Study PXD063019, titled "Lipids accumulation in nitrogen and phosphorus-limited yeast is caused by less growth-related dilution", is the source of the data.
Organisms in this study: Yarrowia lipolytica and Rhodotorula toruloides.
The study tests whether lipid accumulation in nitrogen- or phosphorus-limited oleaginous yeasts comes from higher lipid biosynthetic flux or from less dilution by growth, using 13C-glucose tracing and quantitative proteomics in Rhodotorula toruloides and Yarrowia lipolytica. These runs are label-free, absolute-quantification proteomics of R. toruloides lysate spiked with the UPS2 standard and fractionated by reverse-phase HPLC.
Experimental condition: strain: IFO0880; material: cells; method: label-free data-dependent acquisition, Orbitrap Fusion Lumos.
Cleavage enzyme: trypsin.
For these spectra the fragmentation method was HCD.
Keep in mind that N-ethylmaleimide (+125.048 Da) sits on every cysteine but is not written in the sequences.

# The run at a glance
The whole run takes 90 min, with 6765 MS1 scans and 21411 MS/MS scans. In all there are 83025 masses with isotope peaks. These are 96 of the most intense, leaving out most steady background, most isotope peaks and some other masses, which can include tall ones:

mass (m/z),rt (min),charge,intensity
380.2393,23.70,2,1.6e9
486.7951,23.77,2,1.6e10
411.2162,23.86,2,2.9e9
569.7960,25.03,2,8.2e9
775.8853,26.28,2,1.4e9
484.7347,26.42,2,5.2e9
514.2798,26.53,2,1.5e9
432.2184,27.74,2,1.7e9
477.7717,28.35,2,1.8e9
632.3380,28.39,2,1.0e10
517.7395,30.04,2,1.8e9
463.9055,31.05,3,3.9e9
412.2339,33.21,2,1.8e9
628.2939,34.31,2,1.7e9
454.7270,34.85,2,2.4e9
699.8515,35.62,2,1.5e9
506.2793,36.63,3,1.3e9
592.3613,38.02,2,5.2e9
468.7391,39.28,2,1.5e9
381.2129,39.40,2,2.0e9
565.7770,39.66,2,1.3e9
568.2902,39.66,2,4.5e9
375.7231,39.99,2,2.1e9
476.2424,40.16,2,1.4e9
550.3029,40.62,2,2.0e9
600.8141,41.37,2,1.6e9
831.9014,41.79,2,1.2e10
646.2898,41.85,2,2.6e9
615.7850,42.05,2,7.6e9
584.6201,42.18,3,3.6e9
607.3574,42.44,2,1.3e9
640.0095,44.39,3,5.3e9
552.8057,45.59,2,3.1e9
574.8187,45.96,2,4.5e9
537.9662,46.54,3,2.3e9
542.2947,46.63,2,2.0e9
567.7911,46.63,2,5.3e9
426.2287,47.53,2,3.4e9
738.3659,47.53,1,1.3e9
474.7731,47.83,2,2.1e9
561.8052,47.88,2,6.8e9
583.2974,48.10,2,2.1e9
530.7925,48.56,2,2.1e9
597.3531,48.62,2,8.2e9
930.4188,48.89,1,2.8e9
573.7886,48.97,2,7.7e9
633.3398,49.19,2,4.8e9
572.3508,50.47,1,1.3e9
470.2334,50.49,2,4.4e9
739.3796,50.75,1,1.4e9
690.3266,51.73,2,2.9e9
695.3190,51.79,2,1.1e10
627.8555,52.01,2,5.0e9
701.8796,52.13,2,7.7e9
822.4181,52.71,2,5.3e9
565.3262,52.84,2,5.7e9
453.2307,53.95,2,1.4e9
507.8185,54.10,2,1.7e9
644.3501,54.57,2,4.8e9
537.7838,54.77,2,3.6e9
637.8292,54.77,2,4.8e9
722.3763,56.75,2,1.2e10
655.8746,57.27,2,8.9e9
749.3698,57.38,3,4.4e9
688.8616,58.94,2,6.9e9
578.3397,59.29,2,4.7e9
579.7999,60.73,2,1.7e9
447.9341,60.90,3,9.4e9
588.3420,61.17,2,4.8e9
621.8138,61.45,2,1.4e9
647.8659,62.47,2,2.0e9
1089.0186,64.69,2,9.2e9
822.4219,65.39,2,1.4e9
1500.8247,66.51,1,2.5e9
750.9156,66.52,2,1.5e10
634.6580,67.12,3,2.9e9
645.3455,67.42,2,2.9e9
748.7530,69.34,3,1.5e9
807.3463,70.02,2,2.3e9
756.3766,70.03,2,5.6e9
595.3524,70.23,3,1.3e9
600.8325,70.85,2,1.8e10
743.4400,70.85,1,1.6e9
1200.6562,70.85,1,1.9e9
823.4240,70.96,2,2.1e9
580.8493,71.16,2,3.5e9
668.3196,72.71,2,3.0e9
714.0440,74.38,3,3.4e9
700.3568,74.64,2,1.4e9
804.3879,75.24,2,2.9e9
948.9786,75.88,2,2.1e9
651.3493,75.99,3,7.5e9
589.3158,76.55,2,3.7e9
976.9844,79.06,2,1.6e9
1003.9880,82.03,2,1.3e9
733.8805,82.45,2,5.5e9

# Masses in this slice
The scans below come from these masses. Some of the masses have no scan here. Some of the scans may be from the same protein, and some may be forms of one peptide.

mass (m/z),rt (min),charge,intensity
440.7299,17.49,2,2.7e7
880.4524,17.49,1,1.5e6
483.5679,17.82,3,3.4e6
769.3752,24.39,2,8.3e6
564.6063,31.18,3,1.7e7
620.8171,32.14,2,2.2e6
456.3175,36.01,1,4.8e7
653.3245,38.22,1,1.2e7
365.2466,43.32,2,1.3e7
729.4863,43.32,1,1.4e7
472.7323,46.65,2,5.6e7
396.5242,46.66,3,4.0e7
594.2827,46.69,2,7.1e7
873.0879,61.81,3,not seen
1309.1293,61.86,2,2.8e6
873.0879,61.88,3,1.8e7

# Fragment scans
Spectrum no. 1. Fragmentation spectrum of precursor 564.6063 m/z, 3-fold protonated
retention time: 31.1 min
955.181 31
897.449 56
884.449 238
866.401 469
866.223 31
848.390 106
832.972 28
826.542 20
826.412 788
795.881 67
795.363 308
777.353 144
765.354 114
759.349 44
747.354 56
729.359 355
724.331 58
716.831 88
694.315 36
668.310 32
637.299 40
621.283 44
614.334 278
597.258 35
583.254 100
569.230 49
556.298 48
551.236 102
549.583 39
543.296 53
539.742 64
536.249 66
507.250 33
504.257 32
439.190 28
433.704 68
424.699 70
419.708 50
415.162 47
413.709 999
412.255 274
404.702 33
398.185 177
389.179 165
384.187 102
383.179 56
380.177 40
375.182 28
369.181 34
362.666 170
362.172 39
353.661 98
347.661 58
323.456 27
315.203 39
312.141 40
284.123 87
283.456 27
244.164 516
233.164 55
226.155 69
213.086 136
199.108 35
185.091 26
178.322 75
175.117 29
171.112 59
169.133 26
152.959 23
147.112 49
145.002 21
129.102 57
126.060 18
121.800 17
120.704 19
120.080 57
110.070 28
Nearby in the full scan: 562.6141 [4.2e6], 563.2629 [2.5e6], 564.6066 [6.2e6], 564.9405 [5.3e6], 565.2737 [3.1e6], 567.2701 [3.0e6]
ID: TPVSHDSAAPDAMPAPK
Confidence: 99%
Protein: BY PROTMAP: gi|342319628|gb|EGU11575.1| Proteophosphoglycan ppg4 [Rhodotorula glutinis ATCC 204091] (FGENESH: predicted gene_6.151, A0A0K3CEL9)
Labelled peaks: 147.112 [y1], 244.164 [y2], 315.203 [y3], 412.255 [y4], 543.296 [y5], 614.334 [y6], 729.359 [y7], 826.412 [y8], 413.709 [y8^2+], 897.449 [y9], 747.354 [y15^2+], 795.881 [y16^2+], 199.108 [b2], 637.299 [b6], 724.331 [b7], 362.666 [b7^2+], 795.363 [b8], 398.185 [b8^2+], 866.401 [b9], 433.704 [b9^2+], 539.742 [b11^2+], 129.102 [y1-H2O], 226.155 [y2-H2O], 404.702 [y8-H2O^2+], 504.257 [b5-H2O], 353.661 [b7-H2O^2+], 777.353 [b8-H2O], 389.179 [b8-H2O^2+], 848.390 [b9-H2O], 424.699 [b9-H2O^2+], 171.112 [a2], 185.091 [int. PD-CO], 213.086 [int. PD], 284.123 [int. APD], 415.162 [int. PDAM], 439.190 [int. VSHD], 536.249 [int. PVSHD], 583.254 [int. PDAMPA], 110.070 [Imm-H]

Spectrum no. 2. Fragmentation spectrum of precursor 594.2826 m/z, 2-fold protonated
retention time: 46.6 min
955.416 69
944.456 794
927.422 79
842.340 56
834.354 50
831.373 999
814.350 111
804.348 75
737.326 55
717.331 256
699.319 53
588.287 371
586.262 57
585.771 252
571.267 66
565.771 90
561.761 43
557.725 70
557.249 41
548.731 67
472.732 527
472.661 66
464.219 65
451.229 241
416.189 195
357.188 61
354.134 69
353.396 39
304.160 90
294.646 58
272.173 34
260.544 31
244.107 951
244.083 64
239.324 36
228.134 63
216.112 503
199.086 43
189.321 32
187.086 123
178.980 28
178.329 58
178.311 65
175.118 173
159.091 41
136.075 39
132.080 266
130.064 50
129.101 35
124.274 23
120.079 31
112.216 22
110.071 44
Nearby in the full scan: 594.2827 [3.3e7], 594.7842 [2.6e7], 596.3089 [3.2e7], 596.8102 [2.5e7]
ID: GWLNEHFER
Confidence: 99%
Protein: FGENESH: predicted gene_2.406 protein (FGENESH: predicted gene_2.406, A0A0K3CDY1)
Labelled peaks: 175.118 [y1], 304.160 [y2], 451.229 [y3], 588.287 [y4], 294.646 [y4^2+], 717.331 [y5], 831.373 [y6], 416.189 [y6^2+], 944.456 [y7], 472.732 [y7^2+], 565.771 [y8^2+], 244.107 [b2], 357.188 [b3], 737.326 [b6], 571.267 [y4-NH3], 699.319 [y5-H2O], 814.350 [y6-NH3], 927.422 [y7-NH3], 464.219 [y7-NH3^2+], 216.112 [a2], 585.771 [precursor-NH3^2+], 228.134 [int. LN], 110.071 [Imm-H], 120.079 [Imm-F], 159.091 [Imm-W]

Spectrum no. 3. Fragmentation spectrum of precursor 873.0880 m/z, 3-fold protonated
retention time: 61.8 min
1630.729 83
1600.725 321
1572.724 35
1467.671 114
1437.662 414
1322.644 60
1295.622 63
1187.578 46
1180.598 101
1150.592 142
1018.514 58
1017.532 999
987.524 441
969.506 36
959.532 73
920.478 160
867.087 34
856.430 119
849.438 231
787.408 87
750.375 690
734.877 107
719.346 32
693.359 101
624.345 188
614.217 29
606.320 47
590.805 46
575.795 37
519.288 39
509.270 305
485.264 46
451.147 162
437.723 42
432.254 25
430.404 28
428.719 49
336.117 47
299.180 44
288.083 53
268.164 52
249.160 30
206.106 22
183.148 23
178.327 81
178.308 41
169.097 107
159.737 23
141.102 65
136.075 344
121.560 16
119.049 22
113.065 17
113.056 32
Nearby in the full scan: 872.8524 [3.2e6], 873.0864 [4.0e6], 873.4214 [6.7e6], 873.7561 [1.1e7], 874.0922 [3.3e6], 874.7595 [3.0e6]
ID: RAAPIDYSIYGDDYPAVGSSSSLGR
Confidence: 99%
Protein: Chromatin modification-related protein (FGENESH: predicted gene_14.53, A0A0K3CPL6)
Labelled peaks: 432.254 [y4], 519.288 [y5], 606.320 [y6], 693.359 [y7], 750.375 [y8], 849.438 [y9], 920.478 [y10], 1017.532 [y11], 509.270 [y11^2+], 1180.598 [y12], 590.805 [y12^2+], 1295.622 [y13], 1467.671 [y15], 1630.729 [y16], 299.180 [b3], 624.345 [b6], 787.408 [b7], 437.723 [b8^2+], 987.524 [b9], 1150.592 [b10], 575.795 [b10^2+], 1322.644 [b12], 1437.662 [b13], 1600.725 [b14], 856.430 [b8-H2O], 428.719 [b8-H2O^2+], 969.506 [b9-H2O], 485.264 [b9-H2O^2+], 959.532 [a9], 1572.724 [a14], 867.087 [precursor-H2O^3+], 141.102 [int. AP-CO], 169.097 [int. AP], 268.164 [int. PAV], 288.083 [int. GDD], 336.117 [int. YGD], 451.147 [int. YGDD], 136.075 [Imm-Y]

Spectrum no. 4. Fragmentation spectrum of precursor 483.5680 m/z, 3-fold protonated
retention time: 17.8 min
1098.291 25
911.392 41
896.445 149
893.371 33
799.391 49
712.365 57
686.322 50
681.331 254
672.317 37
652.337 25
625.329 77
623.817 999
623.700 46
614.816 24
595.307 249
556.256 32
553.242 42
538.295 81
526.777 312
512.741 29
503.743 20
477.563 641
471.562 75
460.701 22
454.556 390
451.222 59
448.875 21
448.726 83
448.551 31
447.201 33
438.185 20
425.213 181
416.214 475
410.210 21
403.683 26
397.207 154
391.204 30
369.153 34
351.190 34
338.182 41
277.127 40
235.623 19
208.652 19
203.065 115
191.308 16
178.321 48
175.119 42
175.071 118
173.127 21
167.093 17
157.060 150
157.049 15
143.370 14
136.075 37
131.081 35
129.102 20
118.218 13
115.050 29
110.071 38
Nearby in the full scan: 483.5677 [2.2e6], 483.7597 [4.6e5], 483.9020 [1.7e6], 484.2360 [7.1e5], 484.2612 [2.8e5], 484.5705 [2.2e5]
ID: SDGHRPSSSLSYR
Confidence: 99%
Protein: FGENESH: predicted gene_2.406 protein (FGENESH: predicted gene_2.406, A0A0K3CDY1)
Labelled peaks: 175.119 [y1], 338.182 [y2], 425.213 [y3], 538.295 [y4], 625.329 [y5], 712.365 [y6], 799.391 [y7], 896.445 [y8], 448.726 [y8^2+], 526.777 [y9^2+], 595.307 [y10^2+], 397.207 [y10^3+], 623.817 [y11^2+], 416.214 [y11^3+], 681.331 [y12^2+], 454.556 [y12^3+], 203.065 [b2], 553.242 [b5], 277.127 [b5^2+], 911.392 [b9], 512.741 [b10^2+], 556.256 [b11^2+], 614.816 [y11-H2O^2+], 672.317 [y12-H2O^2+], 403.683 [b8-H2O^2+], 447.201 [b9-H2O^2+], 503.743 [b10-H2O^2+], 175.071 [a2], 477.563 [precursor-H2O^3+], 351.190 [int. GHR], 110.071 [Imm-H], 136.075 [Imm-Y]

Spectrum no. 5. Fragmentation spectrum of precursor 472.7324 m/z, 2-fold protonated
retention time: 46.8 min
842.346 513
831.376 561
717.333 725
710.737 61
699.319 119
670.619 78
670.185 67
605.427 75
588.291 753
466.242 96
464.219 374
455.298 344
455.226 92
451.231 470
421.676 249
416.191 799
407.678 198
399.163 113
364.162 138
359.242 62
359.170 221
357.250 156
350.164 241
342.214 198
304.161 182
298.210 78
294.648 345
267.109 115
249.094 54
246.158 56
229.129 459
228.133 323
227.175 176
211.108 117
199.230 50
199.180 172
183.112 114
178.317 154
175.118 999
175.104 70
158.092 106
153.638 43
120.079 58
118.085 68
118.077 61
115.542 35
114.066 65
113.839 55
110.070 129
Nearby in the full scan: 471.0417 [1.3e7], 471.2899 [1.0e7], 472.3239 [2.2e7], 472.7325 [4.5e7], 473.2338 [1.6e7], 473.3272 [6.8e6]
Relative to scan 2, this peptide measures about 243.10 Da lighter. Shared peaks include scan 2's y1, y2, y3, y4, y4^2+, y5, y6 and y6^2+.
ID: LNEHFER
Confidence: 99%
Protein: FGENESH: predicted gene_2.406 protein (FGENESH: predicted gene_2.406, A0A0K3CDY1)
Labelled peaks: 175.118 [y1], 304.161 [y2], 451.231 [y3], 588.291 [y4], 294.648 [y4^2+], 717.333 [y5], 359.170 [y5^2+], 831.376 [y6], 416.191 [y6^2+], 228.133 [b2], 158.092 [y1-NH3], 699.319 [y5-H2O], 350.164 [y5-H2O^2+], 407.678 [y6-NH3^2+], 211.108 [b2-NH3], 464.219 [precursor-NH3^2+], 267.109 [int. EH], 110.070 [Imm-H], 120.079 [Imm-F]

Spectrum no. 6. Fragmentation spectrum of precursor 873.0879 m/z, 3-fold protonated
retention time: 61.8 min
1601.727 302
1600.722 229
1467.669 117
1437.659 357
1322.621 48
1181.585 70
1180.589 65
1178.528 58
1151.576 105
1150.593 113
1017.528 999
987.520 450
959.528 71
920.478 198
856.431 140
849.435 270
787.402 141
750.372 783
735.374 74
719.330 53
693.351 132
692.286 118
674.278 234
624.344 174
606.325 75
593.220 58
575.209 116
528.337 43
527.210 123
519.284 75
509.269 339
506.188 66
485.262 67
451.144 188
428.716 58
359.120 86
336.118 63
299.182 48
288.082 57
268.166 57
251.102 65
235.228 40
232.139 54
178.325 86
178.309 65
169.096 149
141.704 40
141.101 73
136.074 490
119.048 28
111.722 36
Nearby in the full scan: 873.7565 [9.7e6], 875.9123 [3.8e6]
Same precursor as scan 3 and at about the same time. Shared peaks include that scan's y7, y8, y9, y10, y11, y11^2+, y12 and y15.
ID: RAAPIDYSIYGDDYPAVGSSSSLGR
Confidence: 99%
Protein: Chromatin modification-related protein (FGENESH: predicted gene_14.53, A0A0K3CPL6)
Labelled peaks: 232.139 [y2], 519.284 [y5], 606.325 [y6], 693.351 [y7], 750.372 [y8], 849.435 [y9], 920.478 [y10], 1017.528 [y11], 509.269 [y11^2+], 1180.589 [y12], 1467.669 [y15], 299.182 [b3], 624.344 [b6], 787.402 [b7], 987.520 [b9], 1150.593 [b10], 1322.621 [b12], 1437.659 [b13], 719.330 [b13^2+], 1600.722 [b14], 856.431 [b8-H2O], 428.716 [b8-H2O^2+], 485.262 [b9-H2O^2+], 959.528 [a9], 141.101 [int. AP-CO], 169.096 [int. AP], 251.102 [int. YS], 268.166 [int. PAV], 288.082 [int. GDD], 336.118 [int. YGD], 451.144 [int. YGDD], 136.074 [Imm-Y], 1181.585 [y12 iso1], 1601.727 [b14 iso1]

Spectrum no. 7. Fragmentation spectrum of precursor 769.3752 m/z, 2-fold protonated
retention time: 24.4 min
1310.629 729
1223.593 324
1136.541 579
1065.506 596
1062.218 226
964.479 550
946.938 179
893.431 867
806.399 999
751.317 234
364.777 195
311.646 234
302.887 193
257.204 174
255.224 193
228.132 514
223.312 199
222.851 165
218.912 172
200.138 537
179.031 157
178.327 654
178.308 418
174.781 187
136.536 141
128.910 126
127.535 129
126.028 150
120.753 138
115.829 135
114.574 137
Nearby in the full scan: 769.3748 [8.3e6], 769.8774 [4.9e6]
ID: NLSSATASPSSASTTR
Confidence: 90%
Protein: FGENESH: predicted gene_2.406 protein (FGENESH: predicted gene_2.406, A0A0K3CDY1)
Labelled peaks: 806.399 [y8], 893.431 [y9], 964.479 [y10], 1065.506 [y11], 1136.541 [y12], 1223.593 [y13], 1310.629 [y14], 228.132 [b2], 200.138 [a2]

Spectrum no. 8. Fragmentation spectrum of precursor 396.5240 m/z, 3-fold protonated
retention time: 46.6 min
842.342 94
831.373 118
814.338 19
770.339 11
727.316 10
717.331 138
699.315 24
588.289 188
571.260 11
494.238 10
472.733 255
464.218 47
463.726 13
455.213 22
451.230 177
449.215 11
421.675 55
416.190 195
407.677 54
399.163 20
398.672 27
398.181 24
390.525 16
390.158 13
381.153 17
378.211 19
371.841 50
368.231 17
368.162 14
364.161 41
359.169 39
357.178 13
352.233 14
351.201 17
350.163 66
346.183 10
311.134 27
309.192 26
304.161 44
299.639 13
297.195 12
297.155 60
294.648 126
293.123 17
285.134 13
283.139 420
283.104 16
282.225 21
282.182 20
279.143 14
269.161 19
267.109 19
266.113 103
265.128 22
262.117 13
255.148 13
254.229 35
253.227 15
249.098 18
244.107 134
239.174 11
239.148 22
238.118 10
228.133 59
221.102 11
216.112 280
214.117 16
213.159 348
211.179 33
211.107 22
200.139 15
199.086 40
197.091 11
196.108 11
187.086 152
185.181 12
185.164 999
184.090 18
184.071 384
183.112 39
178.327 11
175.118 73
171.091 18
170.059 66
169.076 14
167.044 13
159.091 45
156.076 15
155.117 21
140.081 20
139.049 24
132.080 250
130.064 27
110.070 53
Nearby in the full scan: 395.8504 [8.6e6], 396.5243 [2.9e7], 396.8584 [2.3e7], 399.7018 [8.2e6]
Same neutral mass as scan 2, at another charge and at about the same time. Shared peaks include scan 2's y2, y3, y4, y4^2+, y5, y6, y6^2+ and y7^2+.
ID: GWLNEHFER
Confidence: 99%
Protein: FGENESH: predicted gene_2.406 protein (FGENESH: predicted gene_2.406, A0A0K3CDY1)
Labelled peaks: 175.118 [y1], 304.161 [y2], 451.230 [y3], 588.289 [y4], 294.648 [y4^2+], 717.331 [y5], 359.169 [y5^2+], 831.373 [y6], 416.190 [y6^2+], 472.733 [y7^2+], 244.107 [b2], 571.260 [y4-NH3], 699.315 [y5-H2O], 350.163 [y5-H2O^2+], 407.677 [y6-NH3^2+], 463.726 [y7-H2O^2+], 464.218 [y7-NH3^2+], 216.112 [a2], 390.525 [precursor-H2O^3+], 357.178 [int. LNE], 381.153 [int. NEH], 494.238 [int. LNEH], 110.070 [Imm-H], 159.091 [Imm-W]

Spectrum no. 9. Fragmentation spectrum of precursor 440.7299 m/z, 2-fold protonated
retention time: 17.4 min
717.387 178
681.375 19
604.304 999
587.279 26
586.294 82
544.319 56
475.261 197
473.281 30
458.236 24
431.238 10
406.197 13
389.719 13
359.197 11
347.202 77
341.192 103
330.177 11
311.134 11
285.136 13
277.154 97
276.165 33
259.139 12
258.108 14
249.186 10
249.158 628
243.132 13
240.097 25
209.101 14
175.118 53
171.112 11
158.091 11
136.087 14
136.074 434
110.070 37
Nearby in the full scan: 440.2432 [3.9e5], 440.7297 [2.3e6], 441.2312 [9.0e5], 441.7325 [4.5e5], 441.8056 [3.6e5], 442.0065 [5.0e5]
ID: YIEQATR
Confidence: 98%
Protein: FGENESH: predicted gene_2.406 protein (FGENESH: predicted gene_2.406, A0A0K3CDY1)
Labelled peaks: 175.118 [y1], 276.165 [y2], 347.202 [y3], 475.261 [y4], 604.304 [y5], 717.387 [y6], 359.197 [y6^2+], 277.154 [b2], 406.197 [b3], 158.091 [y1-NH3], 330.177 [y3-NH3], 458.236 [y4-NH3], 586.294 [y5-H2O], 587.279 [b5-H2O], 249.158 [a2], 240.097 [int. EQ-H2O], 243.132 [int. IE], 258.108 [int. EQ], 136.074 [Imm-Y]

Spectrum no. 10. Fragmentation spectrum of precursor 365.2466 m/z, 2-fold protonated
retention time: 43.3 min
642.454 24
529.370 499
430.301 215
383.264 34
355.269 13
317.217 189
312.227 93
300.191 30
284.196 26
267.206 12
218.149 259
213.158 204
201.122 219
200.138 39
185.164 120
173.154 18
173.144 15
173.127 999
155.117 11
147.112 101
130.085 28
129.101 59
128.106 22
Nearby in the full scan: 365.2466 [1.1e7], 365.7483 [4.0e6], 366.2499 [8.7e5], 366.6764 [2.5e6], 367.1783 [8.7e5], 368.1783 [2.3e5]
ID: SLVLVAK
Confidence: 95%
Protein: Putative ribosomal protein (FGENESH: predicted gene_10.2, A0A0K3CI39)
Labelled peaks: 147.112 [y1], 218.149 [y2], 317.217 [y3], 430.301 [y4], 529.370 [y5], 642.454 [y6], 201.122 [b2], 300.191 [b3], 129.101 [y1-H2O], 130.085 [y1-NH3], 200.138 [y2-H2O], 173.127 [a2], 185.164 [int. LV-CO], 213.158 [int. LV], 284.196 [int. LVA], 312.227 [int. VLV], 383.264 [int. VLVA]

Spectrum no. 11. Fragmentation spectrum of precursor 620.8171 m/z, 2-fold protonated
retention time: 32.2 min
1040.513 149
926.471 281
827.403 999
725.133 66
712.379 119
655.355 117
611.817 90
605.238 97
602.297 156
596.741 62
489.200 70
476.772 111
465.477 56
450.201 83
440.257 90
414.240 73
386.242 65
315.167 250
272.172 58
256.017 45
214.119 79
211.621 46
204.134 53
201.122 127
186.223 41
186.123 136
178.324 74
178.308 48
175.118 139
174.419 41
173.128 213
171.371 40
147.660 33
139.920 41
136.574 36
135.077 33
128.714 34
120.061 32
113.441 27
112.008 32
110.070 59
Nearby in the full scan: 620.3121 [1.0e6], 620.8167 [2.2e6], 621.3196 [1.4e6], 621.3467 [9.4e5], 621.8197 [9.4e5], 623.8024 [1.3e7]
ID: no peptide assigned

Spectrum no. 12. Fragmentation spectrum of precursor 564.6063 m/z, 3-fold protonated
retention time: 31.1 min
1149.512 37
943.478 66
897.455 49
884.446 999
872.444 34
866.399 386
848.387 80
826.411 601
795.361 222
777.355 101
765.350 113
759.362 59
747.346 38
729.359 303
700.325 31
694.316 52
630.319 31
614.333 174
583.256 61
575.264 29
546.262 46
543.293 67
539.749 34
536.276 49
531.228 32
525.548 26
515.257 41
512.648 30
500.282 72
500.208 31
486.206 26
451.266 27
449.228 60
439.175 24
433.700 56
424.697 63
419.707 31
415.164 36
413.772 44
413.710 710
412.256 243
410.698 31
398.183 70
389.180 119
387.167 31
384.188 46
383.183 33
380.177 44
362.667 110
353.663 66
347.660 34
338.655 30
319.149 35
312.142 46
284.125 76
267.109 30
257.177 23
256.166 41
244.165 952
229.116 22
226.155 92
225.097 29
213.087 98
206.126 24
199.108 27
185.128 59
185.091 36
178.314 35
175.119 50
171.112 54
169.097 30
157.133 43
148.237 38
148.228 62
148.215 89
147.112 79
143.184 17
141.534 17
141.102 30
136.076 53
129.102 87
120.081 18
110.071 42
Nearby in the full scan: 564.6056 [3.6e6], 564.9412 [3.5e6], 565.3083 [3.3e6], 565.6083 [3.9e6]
Same precursor as scan 1 and at about the same time. The peaks in common include that scan's y4, y5, y6, y7, y8, y8^2+, y9 and y15^2+.
ID: TPVSHDSAAPDAMPAPK
Confidence: 99%
Protein: BY PROTMAP: gi|342319628|gb|EGU11575.1| Proteophosphoglycan ppg4 [Rhodotorula glutinis ATCC 204091] (FGENESH: predicted gene_6.151, A0A0K3CEL9)
Labelled peaks: 147.112 [y1], 244.165 [y2], 412.256 [y4], 543.293 [y5], 614.333 [y6], 729.359 [y7], 826.411 [y8], 413.710 [y8^2+], 897.455 [y9], 449.228 [y9^2+], 747.346 [y15^2+], 199.108 [b2], 319.149 [b6^2+], 362.667 [b7^2+], 795.361 [b8], 398.183 [b8^2+], 866.399 [b9], 433.700 [b9^2+], 539.749 [b11^2+], 1149.512 [b12], 575.264 [b12^2+], 129.102 [y1-H2O], 226.155 [y2-H2O], 353.663 [b7-H2O^2+], 777.355 [b8-H2O], 389.180 [b8-H2O^2+], 848.387 [b9-H2O], 424.697 [b9-H2O^2+], 171.112 [a2], 141.102 [int. AP-CO], 169.097 [int. AP], 185.091 [int. PD-CO], 213.087 [int. PD], 225.097 [int. SH], 284.125 [int. APD], 415.164 [int. PDAM], 583.256 [int. PDAMPA], 110.071 [Imm-H]

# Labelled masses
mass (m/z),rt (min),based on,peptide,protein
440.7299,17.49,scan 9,YIEQATR,FGENESH: predicted gene_2.406 protein (A0A0K3CDY1)
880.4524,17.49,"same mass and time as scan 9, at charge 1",YIEQATR,FGENESH: predicted gene_2.406 protein (A0A0K3CDY1)
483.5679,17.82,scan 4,SDGHRPSSSLSYR,FGENESH: predicted gene_2.406 protein (A0A0K3CDY1)
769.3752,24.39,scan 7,NLSSATASPSSASTTR,FGENESH: predicted gene_2.406 protein (A0A0K3CDY1)
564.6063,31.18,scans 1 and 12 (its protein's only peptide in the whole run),TPVSHDSAAPDAMPAPK,BY PROTMAP: gi|342319628|gb|EGU11575.1| Proteophosphoglycan ppg4 [Rhodotorula glutinis ATCC 204091] (A0A0K3CEL9) (rests on one peptide)
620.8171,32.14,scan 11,unlabelled,-
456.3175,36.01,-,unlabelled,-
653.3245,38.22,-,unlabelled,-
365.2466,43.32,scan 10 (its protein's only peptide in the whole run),SLVLVAK,Putative ribosomal protein (A0A0K3CI39) (rests on one peptide)
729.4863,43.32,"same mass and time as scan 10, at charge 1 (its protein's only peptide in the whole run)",SLVLVAK,Putative ribosomal protein (A0A0K3CI39) (rests on one peptide)
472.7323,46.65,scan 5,LNEHFER,FGENESH: predicted gene_2.406 protein (A0A0K3CDY1)
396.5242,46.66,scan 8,GWLNEHFER,FGENESH: predicted gene_2.406 protein (A0A0K3CDY1)
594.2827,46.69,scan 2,GWLNEHFER,FGENESH: predicted gene_2.406 protein (A0A0K3CDY1)
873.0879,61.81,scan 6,RAAPIDYSIYGDDYPAVGSSSSLGR,Chromatin modification-related protein (A0A0K3CPL6)
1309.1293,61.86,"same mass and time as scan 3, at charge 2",RAAPIDYSIYGDDYPAVGSSSSLGR,Chromatin modification-related protein (A0A0K3CPL6)
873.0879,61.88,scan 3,RAAPIDYSIYGDDYPAVGSSSSLGR,Chromatin modification-related protein (A0A0K3CPL6)

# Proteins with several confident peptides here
- Scans 2, 4, 5, 7, 8 and 9: 5 peptides of FGENESH: predicted gene_2.406 protein (FGENESH: predicted gene_2.406, A0A0K3CDY1). These scans cover residues 111-117, 220-228, 706-721 and 1031-1043 of its 1773 residues.